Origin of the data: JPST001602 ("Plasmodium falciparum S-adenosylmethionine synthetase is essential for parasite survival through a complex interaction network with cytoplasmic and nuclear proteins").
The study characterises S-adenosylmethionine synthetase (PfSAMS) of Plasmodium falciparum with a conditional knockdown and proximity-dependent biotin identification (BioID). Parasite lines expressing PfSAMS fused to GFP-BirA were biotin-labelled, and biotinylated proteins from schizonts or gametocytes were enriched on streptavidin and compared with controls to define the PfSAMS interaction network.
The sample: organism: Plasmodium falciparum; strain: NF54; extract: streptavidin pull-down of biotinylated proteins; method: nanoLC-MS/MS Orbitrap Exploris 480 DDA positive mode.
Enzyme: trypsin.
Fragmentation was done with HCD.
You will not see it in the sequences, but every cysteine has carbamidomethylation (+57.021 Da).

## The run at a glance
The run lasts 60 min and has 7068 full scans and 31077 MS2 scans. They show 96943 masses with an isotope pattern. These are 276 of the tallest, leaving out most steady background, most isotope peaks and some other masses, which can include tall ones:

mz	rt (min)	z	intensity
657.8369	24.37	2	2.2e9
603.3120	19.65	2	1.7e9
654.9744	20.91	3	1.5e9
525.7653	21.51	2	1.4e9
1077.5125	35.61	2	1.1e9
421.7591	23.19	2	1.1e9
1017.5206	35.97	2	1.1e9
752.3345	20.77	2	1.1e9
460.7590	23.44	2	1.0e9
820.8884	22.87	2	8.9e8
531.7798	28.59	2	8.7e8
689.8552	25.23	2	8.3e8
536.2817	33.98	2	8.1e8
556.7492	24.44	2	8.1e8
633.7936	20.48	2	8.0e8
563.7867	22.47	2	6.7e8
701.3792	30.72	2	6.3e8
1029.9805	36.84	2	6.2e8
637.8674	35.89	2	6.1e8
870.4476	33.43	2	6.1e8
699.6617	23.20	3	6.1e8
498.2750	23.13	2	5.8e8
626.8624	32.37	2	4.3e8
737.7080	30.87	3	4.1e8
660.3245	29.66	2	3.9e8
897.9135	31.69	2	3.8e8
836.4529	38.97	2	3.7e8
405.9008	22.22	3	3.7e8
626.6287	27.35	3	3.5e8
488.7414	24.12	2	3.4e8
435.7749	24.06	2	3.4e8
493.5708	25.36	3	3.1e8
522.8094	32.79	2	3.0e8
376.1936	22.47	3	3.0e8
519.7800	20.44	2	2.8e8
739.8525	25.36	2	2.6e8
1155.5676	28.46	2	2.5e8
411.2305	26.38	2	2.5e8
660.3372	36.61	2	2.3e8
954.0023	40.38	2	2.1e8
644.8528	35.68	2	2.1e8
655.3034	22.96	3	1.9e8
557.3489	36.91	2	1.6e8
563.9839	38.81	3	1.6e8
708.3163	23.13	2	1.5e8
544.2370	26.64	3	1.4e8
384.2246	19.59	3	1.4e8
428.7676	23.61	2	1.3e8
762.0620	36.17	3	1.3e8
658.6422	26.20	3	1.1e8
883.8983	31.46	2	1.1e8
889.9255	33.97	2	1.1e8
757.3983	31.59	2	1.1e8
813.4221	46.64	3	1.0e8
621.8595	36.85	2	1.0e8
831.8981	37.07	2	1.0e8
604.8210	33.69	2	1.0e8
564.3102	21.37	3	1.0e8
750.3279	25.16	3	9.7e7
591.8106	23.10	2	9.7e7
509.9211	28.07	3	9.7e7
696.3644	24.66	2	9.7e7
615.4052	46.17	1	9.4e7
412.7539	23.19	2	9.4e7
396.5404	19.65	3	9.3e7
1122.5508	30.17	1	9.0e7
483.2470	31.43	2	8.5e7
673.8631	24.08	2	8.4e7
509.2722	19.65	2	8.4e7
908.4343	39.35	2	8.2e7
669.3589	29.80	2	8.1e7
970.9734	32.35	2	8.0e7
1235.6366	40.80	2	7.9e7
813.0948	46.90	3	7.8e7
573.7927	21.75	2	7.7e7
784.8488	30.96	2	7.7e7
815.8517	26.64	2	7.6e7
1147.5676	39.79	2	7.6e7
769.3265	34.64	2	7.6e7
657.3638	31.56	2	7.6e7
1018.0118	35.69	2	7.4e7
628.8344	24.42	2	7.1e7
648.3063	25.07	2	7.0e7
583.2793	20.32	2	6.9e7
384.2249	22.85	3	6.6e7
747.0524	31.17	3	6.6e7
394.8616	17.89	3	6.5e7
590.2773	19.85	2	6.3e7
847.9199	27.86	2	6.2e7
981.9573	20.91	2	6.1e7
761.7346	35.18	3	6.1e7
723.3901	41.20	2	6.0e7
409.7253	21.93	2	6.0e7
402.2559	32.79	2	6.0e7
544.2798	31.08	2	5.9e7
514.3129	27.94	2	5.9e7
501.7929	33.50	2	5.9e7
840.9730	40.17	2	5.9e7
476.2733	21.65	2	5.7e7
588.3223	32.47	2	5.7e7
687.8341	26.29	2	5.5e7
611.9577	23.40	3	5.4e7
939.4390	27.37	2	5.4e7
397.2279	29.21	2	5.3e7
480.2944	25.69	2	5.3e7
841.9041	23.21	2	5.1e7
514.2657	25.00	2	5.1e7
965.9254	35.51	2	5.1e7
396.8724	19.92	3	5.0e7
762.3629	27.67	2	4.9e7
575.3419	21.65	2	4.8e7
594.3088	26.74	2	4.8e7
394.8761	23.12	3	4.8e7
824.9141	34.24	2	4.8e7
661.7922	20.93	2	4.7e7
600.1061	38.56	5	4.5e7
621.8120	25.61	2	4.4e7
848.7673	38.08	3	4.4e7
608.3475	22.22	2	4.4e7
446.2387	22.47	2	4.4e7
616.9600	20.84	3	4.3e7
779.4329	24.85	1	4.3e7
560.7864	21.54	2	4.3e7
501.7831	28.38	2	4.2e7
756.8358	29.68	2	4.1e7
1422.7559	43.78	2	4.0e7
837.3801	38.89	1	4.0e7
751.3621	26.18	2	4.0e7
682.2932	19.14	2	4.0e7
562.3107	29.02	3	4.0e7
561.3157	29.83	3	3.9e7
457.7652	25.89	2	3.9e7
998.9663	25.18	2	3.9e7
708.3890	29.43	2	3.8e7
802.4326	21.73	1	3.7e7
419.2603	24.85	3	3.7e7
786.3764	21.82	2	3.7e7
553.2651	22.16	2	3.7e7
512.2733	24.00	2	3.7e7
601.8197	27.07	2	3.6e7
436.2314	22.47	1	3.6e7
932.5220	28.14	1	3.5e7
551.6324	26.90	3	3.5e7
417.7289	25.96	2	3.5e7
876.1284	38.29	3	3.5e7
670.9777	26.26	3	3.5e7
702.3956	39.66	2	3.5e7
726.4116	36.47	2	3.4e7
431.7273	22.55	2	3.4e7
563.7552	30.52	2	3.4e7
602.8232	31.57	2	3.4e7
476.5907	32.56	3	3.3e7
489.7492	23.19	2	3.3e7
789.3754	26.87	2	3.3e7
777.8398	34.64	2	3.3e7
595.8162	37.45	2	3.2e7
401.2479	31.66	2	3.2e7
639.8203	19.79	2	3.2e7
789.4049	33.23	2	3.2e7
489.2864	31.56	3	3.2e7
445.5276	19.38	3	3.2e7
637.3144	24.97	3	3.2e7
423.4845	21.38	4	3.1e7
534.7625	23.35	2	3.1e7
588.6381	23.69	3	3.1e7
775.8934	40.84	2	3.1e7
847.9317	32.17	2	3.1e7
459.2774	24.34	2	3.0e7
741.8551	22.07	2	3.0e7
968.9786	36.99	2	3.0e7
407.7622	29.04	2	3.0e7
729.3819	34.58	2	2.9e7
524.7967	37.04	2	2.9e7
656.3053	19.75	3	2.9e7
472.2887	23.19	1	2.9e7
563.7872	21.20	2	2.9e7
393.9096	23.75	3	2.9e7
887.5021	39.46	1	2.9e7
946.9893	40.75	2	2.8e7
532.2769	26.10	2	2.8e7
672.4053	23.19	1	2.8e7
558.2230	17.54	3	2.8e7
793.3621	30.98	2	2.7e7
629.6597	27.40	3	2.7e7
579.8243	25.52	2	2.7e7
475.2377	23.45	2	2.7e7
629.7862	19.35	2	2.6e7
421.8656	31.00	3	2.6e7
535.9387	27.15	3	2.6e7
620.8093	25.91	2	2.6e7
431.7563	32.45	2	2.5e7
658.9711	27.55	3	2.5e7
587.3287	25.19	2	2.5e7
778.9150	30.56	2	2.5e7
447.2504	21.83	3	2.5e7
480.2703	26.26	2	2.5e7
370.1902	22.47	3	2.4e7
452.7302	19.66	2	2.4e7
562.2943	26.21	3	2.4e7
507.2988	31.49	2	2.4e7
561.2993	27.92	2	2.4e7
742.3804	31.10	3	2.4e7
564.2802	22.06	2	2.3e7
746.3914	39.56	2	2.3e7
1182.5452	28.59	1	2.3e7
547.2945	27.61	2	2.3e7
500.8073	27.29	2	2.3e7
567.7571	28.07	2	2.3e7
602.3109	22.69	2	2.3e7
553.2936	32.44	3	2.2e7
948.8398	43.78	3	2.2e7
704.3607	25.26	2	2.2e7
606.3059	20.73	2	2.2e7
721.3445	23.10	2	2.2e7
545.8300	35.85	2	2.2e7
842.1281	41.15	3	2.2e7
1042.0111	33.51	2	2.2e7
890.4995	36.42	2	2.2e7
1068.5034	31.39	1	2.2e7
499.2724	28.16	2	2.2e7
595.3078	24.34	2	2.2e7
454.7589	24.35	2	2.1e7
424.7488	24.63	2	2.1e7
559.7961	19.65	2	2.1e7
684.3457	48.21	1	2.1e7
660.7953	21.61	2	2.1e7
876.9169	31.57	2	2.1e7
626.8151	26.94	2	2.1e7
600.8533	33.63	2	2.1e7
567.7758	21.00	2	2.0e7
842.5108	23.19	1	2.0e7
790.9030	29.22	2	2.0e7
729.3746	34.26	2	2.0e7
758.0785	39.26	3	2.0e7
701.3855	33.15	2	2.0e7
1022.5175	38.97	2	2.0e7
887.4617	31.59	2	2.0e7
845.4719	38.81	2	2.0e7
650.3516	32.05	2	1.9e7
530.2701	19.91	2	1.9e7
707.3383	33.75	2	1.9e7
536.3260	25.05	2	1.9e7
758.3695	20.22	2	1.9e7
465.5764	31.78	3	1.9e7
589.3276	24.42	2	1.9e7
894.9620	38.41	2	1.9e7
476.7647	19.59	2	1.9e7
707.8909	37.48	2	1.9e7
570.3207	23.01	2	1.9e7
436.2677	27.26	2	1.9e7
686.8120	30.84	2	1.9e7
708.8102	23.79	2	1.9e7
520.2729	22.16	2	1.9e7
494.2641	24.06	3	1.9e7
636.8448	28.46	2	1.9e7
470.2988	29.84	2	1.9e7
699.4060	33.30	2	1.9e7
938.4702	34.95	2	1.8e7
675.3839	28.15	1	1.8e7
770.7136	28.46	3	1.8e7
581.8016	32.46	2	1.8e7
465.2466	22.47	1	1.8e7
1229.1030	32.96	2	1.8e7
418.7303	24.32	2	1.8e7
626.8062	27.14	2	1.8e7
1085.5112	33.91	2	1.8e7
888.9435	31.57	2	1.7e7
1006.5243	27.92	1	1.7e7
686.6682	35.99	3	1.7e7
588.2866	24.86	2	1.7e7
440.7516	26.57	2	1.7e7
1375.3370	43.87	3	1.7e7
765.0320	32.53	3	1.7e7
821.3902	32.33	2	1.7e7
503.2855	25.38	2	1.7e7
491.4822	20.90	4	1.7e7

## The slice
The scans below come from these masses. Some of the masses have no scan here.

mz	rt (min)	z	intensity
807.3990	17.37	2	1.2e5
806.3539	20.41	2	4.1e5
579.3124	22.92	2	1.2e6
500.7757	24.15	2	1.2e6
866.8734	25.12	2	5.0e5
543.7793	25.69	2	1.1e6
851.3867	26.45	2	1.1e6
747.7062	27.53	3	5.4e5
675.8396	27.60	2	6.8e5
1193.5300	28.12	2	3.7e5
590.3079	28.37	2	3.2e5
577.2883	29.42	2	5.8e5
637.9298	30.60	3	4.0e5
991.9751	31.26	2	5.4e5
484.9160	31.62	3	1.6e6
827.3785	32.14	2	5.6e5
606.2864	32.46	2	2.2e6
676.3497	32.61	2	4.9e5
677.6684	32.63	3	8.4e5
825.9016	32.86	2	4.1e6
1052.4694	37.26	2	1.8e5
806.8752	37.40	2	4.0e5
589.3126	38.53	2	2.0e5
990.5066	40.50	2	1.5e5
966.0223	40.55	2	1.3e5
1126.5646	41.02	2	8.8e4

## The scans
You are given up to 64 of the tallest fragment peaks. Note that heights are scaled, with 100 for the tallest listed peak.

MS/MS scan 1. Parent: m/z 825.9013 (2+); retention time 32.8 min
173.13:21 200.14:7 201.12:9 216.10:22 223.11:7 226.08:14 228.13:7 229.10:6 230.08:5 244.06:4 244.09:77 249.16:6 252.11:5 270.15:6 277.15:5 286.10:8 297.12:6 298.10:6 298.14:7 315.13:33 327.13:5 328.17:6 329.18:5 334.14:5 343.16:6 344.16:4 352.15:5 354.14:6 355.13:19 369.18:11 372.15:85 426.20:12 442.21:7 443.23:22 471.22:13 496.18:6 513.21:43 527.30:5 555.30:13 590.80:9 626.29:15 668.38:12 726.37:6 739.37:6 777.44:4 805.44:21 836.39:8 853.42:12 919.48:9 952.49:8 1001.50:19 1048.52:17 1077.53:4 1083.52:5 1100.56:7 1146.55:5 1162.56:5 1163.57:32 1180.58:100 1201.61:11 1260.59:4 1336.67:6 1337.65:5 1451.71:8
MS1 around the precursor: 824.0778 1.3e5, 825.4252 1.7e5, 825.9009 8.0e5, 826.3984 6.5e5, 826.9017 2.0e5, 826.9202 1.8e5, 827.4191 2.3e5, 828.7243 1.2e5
ID: NEAGVPMVNLLHNEN
How sure: 99%
Identified fragments: y4 = 513.21; y5 = 626.29; y6 = 739.37; y7 = 853.42; y8 = 952.49; y9 = 1083.52; y10 = 1180.58; y10^2+ = 590.80; y12 = 1336.67; b2 = 244.09; b3 = 315.13; b4 = 372.15; b5 = 471.22; y4-NH3 = 496.18; y7-NH3 = 836.39; y10-H2O = 1162.56; b2-H2O = 226.08; b3-H2O = 297.12; b3-NH3 = 298.10; b4-H2O = 354.14; b4-NH3 = 355.13; a2 = 216.10; a4 = 344.16; a5 = 443.23; int. NL-CO = 200.14; int. NL = 228.13; int. PM = 229.10; int. HN = 252.11; int. VPM = 328.17; int. PMVNL = 555.30; int. PMVNLL = 668.38

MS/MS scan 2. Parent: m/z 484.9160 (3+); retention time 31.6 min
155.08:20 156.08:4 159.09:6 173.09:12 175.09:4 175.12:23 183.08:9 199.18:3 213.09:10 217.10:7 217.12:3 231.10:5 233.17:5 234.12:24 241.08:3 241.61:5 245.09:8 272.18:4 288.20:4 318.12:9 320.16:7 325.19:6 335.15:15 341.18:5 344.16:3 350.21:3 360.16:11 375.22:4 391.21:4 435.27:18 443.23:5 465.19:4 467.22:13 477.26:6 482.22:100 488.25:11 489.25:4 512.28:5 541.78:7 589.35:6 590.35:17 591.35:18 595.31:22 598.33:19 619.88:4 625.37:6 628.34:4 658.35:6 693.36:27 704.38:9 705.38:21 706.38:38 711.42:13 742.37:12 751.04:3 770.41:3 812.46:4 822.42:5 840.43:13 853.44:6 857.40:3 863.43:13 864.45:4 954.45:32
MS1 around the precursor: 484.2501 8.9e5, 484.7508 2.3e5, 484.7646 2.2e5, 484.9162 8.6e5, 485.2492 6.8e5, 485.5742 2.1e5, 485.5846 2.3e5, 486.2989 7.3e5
ID: EAGLKPDFIFCR
How sure: 99%
Identified fragments: y1 = 175.12; y2 = 335.15; y3 = 482.22; y3^2+ = 241.61; y4 = 595.31; y5 = 742.37; y6 = 857.40; y7 = 954.45; y8^2+ = 541.78; y2-NH3 = 318.12; y3-NH3 = 465.19; b2-H2O = 183.08; b7-H2O = 693.36; b8-H2O = 840.43; b9-H2O^2+ = 477.26; a2 = 173.09; int. PD = 213.09; int. KPD = 341.18; int. PDF = 360.16; int. KPDF = 488.25

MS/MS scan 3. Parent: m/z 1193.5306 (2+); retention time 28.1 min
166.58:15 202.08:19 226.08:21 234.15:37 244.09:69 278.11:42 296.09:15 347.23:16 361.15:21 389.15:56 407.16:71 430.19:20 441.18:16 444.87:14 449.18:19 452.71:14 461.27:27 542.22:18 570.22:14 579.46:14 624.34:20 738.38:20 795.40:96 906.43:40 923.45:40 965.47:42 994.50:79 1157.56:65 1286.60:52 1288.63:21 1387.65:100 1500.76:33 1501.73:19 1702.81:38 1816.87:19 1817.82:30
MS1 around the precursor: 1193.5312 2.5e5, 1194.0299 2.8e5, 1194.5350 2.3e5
ID: ENYYNSDITEYAQGNYNISK
How sure: 99%
Identified fragments: y2 = 234.15; y3 = 347.23; y4 = 461.27; y5 = 624.34; y6 = 738.38; y7 = 795.40; y8 = 923.45; y9 = 994.50; y10 = 1157.56; y11 = 1286.60; y12 = 1387.65; y13 = 1500.76; y15 = 1702.81; y16 = 1816.87; b2 = 244.09; b3 = 407.16; b4 = 570.22; y8-NH3 = 906.43; b2-H2O = 226.08; b3-H2O = 389.15; int. NS = 202.08; int. NY = 278.11; int. NSDI = 430.19; int. NYY = 441.18

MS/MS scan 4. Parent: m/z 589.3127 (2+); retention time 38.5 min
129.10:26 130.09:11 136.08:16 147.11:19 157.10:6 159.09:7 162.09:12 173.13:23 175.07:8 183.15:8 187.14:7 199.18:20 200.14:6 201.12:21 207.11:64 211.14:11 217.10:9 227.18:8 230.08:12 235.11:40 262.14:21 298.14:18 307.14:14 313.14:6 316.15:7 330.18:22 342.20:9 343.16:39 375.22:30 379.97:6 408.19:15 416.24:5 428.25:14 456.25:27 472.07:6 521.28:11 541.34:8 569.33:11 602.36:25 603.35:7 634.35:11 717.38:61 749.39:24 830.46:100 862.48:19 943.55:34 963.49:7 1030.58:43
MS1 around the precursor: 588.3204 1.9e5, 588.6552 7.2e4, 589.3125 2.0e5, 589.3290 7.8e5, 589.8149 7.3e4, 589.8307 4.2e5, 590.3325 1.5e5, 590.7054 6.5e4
ID: DSIIDILTCK
How sure: 99%
Identified fragments: y1 = 147.11; y2 = 307.14; y3 = 408.19; y4 = 521.28; y5 = 634.35; y6 = 749.39; y7 = 862.48; b3 = 316.15; y1-H2O = 129.10; y1-NH3 = 130.09; b3-H2O = 298.14; a2 = 175.07

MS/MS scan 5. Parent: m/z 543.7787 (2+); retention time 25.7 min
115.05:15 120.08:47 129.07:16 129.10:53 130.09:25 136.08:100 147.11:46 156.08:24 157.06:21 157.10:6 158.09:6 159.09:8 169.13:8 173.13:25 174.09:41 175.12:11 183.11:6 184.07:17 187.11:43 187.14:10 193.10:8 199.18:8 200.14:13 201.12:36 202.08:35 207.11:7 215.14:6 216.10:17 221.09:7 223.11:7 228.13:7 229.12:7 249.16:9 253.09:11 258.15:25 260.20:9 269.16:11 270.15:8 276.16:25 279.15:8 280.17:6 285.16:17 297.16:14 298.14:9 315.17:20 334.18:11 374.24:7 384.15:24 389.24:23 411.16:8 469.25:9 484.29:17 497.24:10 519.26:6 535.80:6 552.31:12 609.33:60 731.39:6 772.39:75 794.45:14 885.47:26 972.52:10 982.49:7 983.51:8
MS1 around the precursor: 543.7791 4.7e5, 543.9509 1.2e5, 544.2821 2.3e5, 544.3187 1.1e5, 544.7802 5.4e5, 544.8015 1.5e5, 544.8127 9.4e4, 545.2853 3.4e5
ID: NSLYGYIEK
How sure: 99%
Identified fragments: y1 = 147.11; y2 = 276.16; y3 = 389.24; y4 = 552.31; y5 = 609.33; y6 = 772.39; y7 = 885.47; y8 = 972.52; b2 = 202.08; b3 = 315.17; y1-H2O = 129.10; y1-NH3 = 130.09; y2-H2O = 258.15; b2-H2O = 184.07; b3-H2O = 297.16; b3-NH3 = 298.14; a2 = 174.09; int. SL-CO = 173.13; int. SL-H2O = 183.11; int. YG-CO = 193.10; int. SL = 201.12; int. YG = 221.09; int. LYG = 334.18; int. YGY = 384.15; int. LYGY = 497.24; imm. Y = 136.08

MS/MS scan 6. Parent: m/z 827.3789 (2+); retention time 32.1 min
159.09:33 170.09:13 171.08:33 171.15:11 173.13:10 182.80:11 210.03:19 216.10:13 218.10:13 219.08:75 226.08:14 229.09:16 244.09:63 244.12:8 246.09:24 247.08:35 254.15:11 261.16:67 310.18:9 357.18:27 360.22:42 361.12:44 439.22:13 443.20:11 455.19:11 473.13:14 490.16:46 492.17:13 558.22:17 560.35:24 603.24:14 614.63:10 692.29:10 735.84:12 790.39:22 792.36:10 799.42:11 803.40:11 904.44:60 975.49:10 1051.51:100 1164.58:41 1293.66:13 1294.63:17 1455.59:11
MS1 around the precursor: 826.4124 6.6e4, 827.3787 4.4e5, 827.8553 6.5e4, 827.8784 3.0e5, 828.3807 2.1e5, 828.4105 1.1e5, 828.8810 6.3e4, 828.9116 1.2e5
ID: DMNELFNDDSIVNK
How sure: 99%
Identified fragments: y2 = 261.16; y3 = 360.22; y5 = 560.35; y7 = 790.39; y8 = 904.44; y9 = 1051.51; y10 = 1164.58; b2 = 247.08; b3 = 361.12; b4 = 490.16; b5 = 603.24; b4-NH3 = 473.13; a2 = 219.08; int. NE-CO = 216.10; int. MN-CO = 218.10; int. NE-H2O = 226.08; int. NE = 244.09; int. MN = 246.09; int. NEL = 357.18; int. FNDD = 492.17

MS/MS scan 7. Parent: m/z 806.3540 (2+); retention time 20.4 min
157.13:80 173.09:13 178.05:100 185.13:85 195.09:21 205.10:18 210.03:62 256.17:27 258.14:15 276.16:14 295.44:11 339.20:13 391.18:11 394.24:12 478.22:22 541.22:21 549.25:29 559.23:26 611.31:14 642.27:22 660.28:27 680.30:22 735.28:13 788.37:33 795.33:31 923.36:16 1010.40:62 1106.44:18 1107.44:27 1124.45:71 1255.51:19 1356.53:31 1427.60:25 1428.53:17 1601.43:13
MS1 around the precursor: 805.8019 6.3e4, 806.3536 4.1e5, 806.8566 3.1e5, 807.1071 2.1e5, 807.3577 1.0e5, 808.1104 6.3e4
ID: ALATMNSQDMASDEK
How sure: 99%
Identified fragments: y2 = 276.16; y3 = 391.18; y4 = 478.22; y5 = 549.25; y6 = 680.30; y7 = 795.33; y8 = 923.36; y9 = 1010.40; y10 = 1124.45; y11 = 1255.51; y12 = 1356.53; y13 = 1427.60; b2 = 185.13; b3 = 256.17; y2-H2O = 258.14; y10-H2O = 1106.44; y10-NH3 = 1107.44; b4-H2O = 339.20; a2 = 157.13; int. AT = 173.09

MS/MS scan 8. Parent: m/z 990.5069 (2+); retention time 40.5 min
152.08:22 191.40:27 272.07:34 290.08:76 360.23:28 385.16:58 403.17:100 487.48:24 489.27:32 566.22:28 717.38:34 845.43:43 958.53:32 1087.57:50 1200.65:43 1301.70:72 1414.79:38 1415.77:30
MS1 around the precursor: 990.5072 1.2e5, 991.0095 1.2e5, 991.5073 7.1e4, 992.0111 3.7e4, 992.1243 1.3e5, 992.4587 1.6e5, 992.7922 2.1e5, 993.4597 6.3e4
ID: ECLYLTIELQDIENVK
How sure: 99%
Identified fragments: y3 = 360.23; y4 = 489.27; y6 = 717.38; y7 = 845.43; y8 = 958.53; y9 = 1087.57; y10 = 1200.65; y11 = 1301.70; y12 = 1414.79; b2 = 290.08; b3 = 403.17; b2-H2O = 272.07; b3-H2O = 385.16

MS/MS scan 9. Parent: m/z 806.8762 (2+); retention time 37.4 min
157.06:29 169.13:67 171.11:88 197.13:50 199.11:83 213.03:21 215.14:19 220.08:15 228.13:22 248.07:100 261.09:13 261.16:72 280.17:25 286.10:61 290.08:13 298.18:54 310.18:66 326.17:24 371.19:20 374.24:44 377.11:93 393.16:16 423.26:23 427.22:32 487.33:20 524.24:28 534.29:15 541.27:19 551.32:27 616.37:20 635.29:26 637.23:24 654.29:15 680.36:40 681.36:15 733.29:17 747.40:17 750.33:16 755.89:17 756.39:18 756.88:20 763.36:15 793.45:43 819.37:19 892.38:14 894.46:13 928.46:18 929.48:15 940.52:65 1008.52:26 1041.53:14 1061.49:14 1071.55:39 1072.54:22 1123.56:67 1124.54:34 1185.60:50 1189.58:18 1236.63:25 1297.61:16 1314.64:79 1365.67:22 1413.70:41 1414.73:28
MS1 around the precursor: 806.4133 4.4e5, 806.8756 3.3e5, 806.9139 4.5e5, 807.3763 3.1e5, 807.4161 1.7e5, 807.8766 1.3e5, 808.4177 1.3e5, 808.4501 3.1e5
ID: SCEIDNFMEIINK
How sure: 99%
Identified fragments: y2 = 261.16; y3 = 374.24; y4 = 487.33; y5 = 616.37; y6 = 747.40; y7 = 894.46; y8 = 1008.52; y9 = 1123.56; y10 = 1236.63; y11 = 1365.67; y12^2+ = 763.36; b2 = 248.07; b3 = 377.11; a2 = 220.08; int. NFM = 393.16
Apparently also in the isolation window: TPVENMFLEQIYK [z=2] - b2 = 199.11; b3 = 298.18; y2 = 310.18; y3 = 423.26; b4 = 427.22; b5 = 541.27; y4 = 551.32; y5 = 680.36; y6 = 793.45; b7 = 819.37; y7 = 940.52; y8 = 1071.55; y9 = 1185.60; y10 = 1314.64

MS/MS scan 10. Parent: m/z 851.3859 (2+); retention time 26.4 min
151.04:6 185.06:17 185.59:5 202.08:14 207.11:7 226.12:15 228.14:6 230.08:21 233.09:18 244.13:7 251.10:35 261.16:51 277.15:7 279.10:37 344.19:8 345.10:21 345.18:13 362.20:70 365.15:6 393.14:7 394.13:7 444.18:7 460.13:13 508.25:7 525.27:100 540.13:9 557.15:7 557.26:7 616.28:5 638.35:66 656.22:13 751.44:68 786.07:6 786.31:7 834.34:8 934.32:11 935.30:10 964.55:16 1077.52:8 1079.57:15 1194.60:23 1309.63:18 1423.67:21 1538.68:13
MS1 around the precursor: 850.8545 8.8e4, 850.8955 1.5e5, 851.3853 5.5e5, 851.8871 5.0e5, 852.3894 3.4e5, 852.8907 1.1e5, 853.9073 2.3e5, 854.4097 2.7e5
ID: YDNN(deam)DDNVLLYTNK
How sure: 95%
Next best: YDN(deam)NDDNVLLYTNK (prob. 5%)
These differ only in where the modification sits.
Identified fragments (best match): y2 = 261.16; y3 = 362.20; y4 = 525.27; y5 = 638.35; y6 = 751.44; y8 = 964.55; y9 = 1079.57; y10 = 1194.60; y11 = 1309.63; y12 = 1423.67; y13 = 1538.68; b2 = 279.10; b3 = 393.14; y2-NH3 = 244.13; y3-H2O = 344.19; y3-NH3 = 345.18; a2 = 251.10; a3 = 365.15; int. DN-CO = 202.08; int. DN = 230.08; int. LY = 277.15; int. DNN(deam) = 345.10; int. DDNV = 444.18; int. DNN(deam)D = 460.13

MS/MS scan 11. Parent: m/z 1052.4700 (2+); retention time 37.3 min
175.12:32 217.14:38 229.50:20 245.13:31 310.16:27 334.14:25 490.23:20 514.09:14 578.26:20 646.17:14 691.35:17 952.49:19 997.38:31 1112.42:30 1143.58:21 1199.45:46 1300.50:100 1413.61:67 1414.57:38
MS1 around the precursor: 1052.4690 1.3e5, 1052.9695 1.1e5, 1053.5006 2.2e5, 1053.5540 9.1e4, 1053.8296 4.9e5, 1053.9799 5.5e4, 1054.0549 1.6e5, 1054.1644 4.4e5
ID: MIFGELLTSDNYDDAEDR
How sure: 99%
Identified fragments: y1 = 175.12; y4 = 490.23; y8 = 997.38; y9 = 1112.42; y10 = 1199.45; y11 = 1300.50; b2 = 245.13; b5 = 578.26; b6 = 691.35; a2 = 217.14; int. FGE = 334.14

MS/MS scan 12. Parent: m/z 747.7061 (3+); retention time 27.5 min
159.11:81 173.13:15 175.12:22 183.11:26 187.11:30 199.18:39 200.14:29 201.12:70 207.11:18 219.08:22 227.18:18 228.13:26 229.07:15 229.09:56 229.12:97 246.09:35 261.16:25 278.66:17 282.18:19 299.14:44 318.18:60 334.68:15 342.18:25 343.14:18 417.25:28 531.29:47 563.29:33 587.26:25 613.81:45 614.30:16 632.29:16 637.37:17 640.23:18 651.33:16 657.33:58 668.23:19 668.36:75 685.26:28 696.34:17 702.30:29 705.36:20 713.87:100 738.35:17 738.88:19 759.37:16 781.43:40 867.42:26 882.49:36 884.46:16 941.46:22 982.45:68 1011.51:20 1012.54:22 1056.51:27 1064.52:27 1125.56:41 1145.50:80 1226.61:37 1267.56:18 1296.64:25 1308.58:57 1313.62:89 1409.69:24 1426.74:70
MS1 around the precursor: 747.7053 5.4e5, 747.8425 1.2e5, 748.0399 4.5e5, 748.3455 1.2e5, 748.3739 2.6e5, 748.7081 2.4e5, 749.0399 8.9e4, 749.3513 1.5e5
ID: IDMNNNILSTNETIHNVGNK
How sure: 99%
Identified fragments: y2 = 261.16; y3 = 318.18; y4 = 417.25; y5 = 531.29; y6 = 668.36; y7 = 781.43; y8 = 882.49; y9 = 1011.51; y10 = 1125.56; y10^2+ = 563.29; y11 = 1226.61; y11^2+ = 613.81; y12^2+ = 657.33; y13 = 1426.74; y13^2+ = 713.87; y16^2+ = 884.46; y17^2+ = 941.46; y19^2+ = 1064.52; b2 = 229.12; b6 = 702.30; y6-NH3 = 651.33; y12-NH3 = 1296.64; y13-NH3 = 1409.69; y13-NH3^2+ = 705.36; b6-NH3 = 685.26; b18-NH3^2+ = 982.45; a2 = 201.12; int. IL-CO = 199.18; int. NI-CO = 200.14; int. IL = 227.18; int. NI = 228.13; int. NN = 229.09; int. MN = 246.09; int. NNI = 342.18; int. NNN = 343.14

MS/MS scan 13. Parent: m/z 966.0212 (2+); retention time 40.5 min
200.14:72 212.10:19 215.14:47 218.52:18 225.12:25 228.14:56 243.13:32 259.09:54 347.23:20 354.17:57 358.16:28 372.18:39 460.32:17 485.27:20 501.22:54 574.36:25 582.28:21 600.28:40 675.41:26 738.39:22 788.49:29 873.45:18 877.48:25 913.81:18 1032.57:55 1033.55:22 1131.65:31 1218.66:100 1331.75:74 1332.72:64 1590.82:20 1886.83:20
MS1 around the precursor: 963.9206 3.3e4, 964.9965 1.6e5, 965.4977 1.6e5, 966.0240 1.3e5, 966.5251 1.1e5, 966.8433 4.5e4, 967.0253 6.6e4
ID: ELEEVISVEDITNISLK
How sure: 99%
Identified fragments: y3 = 347.23; y4 = 460.32; y5 = 574.36; y6 = 675.41; y7 = 788.49; y9 = 1032.57; y10 = 1131.65; y11 = 1218.66; y12 = 1331.75; b2 = 243.13; b3 = 372.18; b4 = 501.22; b5 = 600.28; b2-H2O = 225.12; b3-H2O = 354.17; b5-H2O = 582.28; a2 = 215.14; int. NI-CO = 200.14; int. NI = 228.14; int. EE = 259.09; int. EEV = 358.16

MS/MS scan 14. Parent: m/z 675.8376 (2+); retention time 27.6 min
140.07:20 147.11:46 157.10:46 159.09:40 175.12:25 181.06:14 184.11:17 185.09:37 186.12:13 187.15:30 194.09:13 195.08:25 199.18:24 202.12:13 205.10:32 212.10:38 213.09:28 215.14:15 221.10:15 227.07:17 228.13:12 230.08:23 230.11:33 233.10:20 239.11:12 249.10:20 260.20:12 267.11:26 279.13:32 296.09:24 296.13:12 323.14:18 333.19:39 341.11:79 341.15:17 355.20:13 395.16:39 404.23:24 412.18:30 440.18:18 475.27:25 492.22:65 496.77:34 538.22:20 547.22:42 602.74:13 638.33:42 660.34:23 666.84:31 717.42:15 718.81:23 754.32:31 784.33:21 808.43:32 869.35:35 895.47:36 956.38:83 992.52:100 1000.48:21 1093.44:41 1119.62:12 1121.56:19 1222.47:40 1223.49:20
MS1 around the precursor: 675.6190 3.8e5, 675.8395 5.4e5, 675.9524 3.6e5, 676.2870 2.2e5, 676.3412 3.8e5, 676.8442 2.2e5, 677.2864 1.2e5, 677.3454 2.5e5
ID: QTEPSGIYAAWK
How sure: 99%
Identified fragments: y1 = 147.11; y2 = 333.19; y3 = 404.23; y4 = 475.27; y5 = 638.33; y7 = 808.43; y8 = 895.47; y9 = 992.52; y9^2+ = 496.77; y10 = 1121.56; b2 = 230.11; b2-H2O = 212.10; b2-NH3 = 213.09; b3-H2O = 341.15; b10-H2O = 1000.48; a2 = 202.12; p-H2O^2+ = 666.84; int. PSGI = 355.20; int. YAAW = 492.22; imm. W = 159.09

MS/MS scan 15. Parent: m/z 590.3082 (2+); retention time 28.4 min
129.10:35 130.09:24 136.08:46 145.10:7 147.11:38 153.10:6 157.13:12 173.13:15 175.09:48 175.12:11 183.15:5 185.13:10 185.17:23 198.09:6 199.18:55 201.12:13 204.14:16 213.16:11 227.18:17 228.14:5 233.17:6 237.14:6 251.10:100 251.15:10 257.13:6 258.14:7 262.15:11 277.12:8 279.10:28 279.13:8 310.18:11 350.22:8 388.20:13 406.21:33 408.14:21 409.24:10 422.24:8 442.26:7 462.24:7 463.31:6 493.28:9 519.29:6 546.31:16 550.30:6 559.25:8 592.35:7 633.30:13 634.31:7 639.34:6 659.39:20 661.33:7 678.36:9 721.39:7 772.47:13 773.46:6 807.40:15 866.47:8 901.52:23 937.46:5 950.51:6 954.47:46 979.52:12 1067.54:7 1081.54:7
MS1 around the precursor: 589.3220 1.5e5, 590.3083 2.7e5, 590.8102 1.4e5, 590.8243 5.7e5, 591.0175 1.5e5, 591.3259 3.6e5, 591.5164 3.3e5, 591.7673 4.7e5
ID: DYELLHVYK
How sure: 99%
Identified fragments: y1 = 147.11; y2 = 310.18; y3 = 409.24; y4 = 546.31; y5 = 659.39; y6 = 772.47; y7 = 901.52; b2 = 279.10; b3 = 408.14; b5 = 634.31; y1-H2O = 129.10; y1-NH3 = 130.09; y7-H2O^2+ = 442.26; a2 = 251.10; int. LHV = 350.22; int. LLHV = 463.31; int. ELLH = 493.28; imm. Y = 136.08
Apparently also in the isolation window: LIFEQQFQK [z=2] - b2 = 227.18; y3 = 422.24; y4 = 550.30; y5 = 678.36; y6 = 807.40; y7 = 954.47

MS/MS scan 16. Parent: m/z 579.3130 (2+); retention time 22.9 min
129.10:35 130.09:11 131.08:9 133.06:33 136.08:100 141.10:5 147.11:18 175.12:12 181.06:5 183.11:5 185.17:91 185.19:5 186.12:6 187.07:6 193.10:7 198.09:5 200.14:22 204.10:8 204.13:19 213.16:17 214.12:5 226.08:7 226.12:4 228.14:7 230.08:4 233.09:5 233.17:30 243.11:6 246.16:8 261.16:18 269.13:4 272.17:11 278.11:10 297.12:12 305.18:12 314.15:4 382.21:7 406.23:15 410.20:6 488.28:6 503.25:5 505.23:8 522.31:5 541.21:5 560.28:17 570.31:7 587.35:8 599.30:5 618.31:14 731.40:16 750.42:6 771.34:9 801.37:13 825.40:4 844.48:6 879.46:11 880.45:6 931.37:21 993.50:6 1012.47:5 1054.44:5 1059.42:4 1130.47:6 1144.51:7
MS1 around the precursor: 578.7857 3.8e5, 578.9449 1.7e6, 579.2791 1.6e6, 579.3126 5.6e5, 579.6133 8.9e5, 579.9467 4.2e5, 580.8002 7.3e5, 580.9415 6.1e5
ID: QNALIIEDNK
How sure: 99%
Identified fragments: y1 = 147.11; y2 = 261.16; y4 = 505.23; y5 = 618.31; y6 = 731.40; y7 = 844.48; b2 = 243.11; b3 = 314.15; y1-H2O = 129.10; y1-NH3 = 130.09; b2-NH3 = 226.08; b3-NH3 = 297.12; b4-NH3 = 410.20; b5-H2O = 522.31; b8-H2O = 879.46; b8-NH3 = 880.45; b9-H2O = 993.50; p-H2O^2+ = 570.31

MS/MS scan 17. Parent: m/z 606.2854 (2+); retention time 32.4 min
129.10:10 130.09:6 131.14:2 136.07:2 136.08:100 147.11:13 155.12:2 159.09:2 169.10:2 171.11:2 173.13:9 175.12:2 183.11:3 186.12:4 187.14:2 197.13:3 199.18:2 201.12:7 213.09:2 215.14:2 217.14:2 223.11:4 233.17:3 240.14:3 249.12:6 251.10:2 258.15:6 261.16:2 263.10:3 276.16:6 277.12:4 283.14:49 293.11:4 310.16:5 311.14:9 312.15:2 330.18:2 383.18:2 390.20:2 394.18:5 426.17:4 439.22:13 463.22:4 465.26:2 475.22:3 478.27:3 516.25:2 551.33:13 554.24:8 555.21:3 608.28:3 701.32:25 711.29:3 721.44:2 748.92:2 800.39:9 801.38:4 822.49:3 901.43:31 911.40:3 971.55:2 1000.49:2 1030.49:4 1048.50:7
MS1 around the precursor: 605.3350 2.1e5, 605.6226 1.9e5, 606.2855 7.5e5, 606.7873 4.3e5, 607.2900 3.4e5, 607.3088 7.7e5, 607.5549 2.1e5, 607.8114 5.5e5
ID: YFTVFDYEK
How sure: 99%
Identified fragments: y1 = 147.11; y2 = 276.16; y3 = 439.22; y4 = 554.24; y5 = 701.32; y6 = 800.39; y7 = 901.43; y8 = 1048.50; b2 = 311.14; y1-H2O = 129.10; y1-NH3 = 130.09; y2-H2O = 258.15; y8-H2O = 1030.49; b3-H2O = 394.18; a2 = 283.14; int. TV-CO = 173.13; int. TV-H2O = 183.11; int. TV = 201.12; int. FT = 249.12; int. FD = 263.10; int. YE = 293.11; int. FDY = 426.17; int. FDYE = 555.21; imm. Y = 136.08

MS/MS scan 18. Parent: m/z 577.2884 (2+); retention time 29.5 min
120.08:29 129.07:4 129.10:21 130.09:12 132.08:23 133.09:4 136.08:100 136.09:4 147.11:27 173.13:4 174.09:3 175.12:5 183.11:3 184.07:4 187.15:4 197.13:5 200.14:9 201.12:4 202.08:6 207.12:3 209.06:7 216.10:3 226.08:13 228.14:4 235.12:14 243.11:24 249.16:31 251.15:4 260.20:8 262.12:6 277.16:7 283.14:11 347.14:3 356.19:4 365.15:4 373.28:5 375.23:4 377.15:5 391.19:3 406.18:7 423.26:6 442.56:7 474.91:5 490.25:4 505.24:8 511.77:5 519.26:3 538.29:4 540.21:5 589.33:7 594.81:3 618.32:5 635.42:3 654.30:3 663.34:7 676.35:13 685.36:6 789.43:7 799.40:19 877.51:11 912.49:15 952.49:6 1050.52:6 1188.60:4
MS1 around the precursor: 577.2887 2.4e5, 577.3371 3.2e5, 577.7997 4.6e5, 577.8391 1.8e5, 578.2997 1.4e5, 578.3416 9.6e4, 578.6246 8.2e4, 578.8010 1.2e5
ID: NSYLWDTVR
How sure: 99%
Identified fragments: y1 = 175.12; y3 = 375.23; y5 = 676.35; y6 = 789.43; y7 = 952.49; b2 = 202.08; b3 = 365.15; b2-H2O = 184.07; b3-H2O = 347.14; a2 = 174.09; imm. Y = 136.08
Apparently also in the isolation window: YINQYVIIK [z=2] - y1 = 147.11; y2 = 260.20; b2 = 277.16; y3 = 373.28; b4 = 519.26; y5 = 635.42; y7 = 877.51

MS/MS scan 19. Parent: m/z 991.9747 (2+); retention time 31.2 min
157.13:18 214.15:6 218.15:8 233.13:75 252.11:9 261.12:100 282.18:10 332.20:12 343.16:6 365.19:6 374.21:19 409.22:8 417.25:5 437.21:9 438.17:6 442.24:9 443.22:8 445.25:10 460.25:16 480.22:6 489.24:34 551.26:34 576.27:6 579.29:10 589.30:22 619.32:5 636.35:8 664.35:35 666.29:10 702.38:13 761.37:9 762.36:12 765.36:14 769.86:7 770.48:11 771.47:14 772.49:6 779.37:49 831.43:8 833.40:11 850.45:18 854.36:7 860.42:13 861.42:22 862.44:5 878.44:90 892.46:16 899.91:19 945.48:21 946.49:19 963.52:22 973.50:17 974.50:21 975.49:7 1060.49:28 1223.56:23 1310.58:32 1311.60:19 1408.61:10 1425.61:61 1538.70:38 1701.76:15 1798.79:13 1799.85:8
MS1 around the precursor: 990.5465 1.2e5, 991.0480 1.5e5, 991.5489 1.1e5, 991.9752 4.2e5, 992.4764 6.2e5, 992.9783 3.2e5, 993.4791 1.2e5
ID: ALPYIDSYDNELEQNAK
How sure: 99%
Identified fragments: y2 = 218.15; y3 = 332.20; y4 = 460.25; y5 = 589.30; y6 = 702.38; y7 = 831.43; y8 = 945.48; y9 = 1060.49; y10 = 1223.56; y11 = 1310.58; y12 = 1425.61; y13 = 1538.70; y13^2+ = 769.86; y14 = 1701.76; y15 = 1798.79; y15^2+ = 899.91; b3 = 282.18; b4 = 445.25; y4-NH3 = 443.22; y12-NH3 = 1408.61; a2 = 157.13; a4 = 417.25; int. LPY = 374.21; int. PYID = 489.24

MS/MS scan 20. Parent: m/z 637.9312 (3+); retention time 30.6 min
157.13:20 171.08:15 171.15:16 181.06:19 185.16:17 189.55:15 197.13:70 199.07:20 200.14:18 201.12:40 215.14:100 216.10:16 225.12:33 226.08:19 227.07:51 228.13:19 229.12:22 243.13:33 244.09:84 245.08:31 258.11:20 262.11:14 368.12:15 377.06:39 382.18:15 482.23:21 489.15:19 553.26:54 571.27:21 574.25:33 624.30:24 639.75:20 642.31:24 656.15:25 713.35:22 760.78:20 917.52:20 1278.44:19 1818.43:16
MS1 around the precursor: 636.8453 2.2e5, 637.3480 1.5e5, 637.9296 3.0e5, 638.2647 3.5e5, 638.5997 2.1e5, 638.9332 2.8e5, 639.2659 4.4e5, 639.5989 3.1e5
ID: no reliable match

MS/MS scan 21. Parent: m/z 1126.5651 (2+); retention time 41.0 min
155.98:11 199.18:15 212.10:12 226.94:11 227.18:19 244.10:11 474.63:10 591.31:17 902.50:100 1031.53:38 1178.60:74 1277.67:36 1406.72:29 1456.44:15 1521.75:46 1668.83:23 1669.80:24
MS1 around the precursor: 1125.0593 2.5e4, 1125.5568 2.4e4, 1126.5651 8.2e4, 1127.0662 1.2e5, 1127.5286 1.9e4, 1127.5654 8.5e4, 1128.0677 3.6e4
ID: LIENNFDEVFEPLTSESLR
How sure: 99%
Identified fragments: y5 = 591.31; y8 = 902.50; y9 = 1031.53; y10 = 1178.60; y11 = 1277.67; y12 = 1406.72; y13 = 1521.75; y14 = 1668.83; b2 = 227.18; a2 = 199.18

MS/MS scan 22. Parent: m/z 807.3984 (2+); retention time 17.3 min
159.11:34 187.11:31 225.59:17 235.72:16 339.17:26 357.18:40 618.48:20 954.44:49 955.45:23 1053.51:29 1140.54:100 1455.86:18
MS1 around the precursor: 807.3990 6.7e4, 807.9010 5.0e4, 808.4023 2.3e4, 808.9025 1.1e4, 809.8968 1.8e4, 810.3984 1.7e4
ID: SVSTVSVSQTSTSSEK
How sure: 90%
Identified fragments: y9 = 954.44; y10 = 1053.51; y11 = 1140.54; b2 = 187.11; b4-H2O = 357.18; a2 = 159.11

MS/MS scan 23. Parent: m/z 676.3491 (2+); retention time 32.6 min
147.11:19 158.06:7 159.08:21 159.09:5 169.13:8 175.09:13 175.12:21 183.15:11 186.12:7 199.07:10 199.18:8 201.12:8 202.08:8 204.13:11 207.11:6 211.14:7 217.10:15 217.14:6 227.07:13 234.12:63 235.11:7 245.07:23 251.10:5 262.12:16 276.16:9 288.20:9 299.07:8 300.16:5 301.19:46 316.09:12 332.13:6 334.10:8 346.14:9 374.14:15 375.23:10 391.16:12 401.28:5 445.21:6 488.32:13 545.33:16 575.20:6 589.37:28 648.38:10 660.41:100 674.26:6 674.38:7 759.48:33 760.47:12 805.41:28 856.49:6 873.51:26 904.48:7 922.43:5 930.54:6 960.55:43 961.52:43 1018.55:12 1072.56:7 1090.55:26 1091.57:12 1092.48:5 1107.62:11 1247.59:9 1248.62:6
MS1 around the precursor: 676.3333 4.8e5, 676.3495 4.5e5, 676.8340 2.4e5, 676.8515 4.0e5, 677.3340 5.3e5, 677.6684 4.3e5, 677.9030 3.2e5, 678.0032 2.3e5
ID: EDFSNVATSIIR
How sure: 99%
Identified fragments: y1 = 175.12; y2 = 288.20; y3 = 401.28; y4 = 488.32; y5 = 589.37; y6 = 660.41; y7 = 759.48; y8 = 873.51; y9 = 960.55; y10 = 1107.62; b2 = 245.07; y8-NH3 = 856.49; b2-H2O = 227.07; b3-H2O = 374.14; b5-H2O = 575.20
Apparently also in the isolation window: NFEGVMEGIVEK [z=2] - y1 = 147.11; b2 = 262.12; y2 = 276.16; y3 = 375.23; b3 = 391.16; y5 = 545.33; y7 = 805.41; y8 = 904.48; y10 = 1090.55

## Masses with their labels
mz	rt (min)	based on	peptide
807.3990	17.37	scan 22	SVSTVSVSQTSTSSEK
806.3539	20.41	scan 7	ALATMNSQDMASDEK
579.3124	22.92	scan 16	QNALIIEDNK
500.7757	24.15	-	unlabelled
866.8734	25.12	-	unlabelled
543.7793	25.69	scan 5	NSLYGYIEK
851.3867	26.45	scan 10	YDNN(deam)DDNVLLYTNK (site uncertain)
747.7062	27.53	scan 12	IDMNNNILSTNETIHNVGNK
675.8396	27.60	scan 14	QTEPSGIYAAWK
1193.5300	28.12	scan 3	ENYYNSDITEYAQGNYNISK
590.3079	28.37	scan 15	DYELLHVYK
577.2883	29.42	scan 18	NSYLWDTVR
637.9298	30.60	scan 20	unlabelled
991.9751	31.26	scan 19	ALPYIDSYDNELEQNAK
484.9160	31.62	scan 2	EAGLKPDFIFCR
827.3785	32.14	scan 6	DMNELFNDDSIVNK
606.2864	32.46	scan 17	YFTVFDYEK
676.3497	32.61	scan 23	EDFSNVATSIIR
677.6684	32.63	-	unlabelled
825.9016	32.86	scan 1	NEAGVPMVNLLHNEN
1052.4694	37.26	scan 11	MIFGELLTSDNYDDAEDR
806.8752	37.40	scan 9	SCEIDNFMEIINK
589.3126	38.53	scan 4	DSIIDILTCK
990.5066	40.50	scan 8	ECLYLTIELQDIENVK
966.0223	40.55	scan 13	ELEEVISVEDITNISLK
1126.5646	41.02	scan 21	LIENNFDEVFEPLTSESLR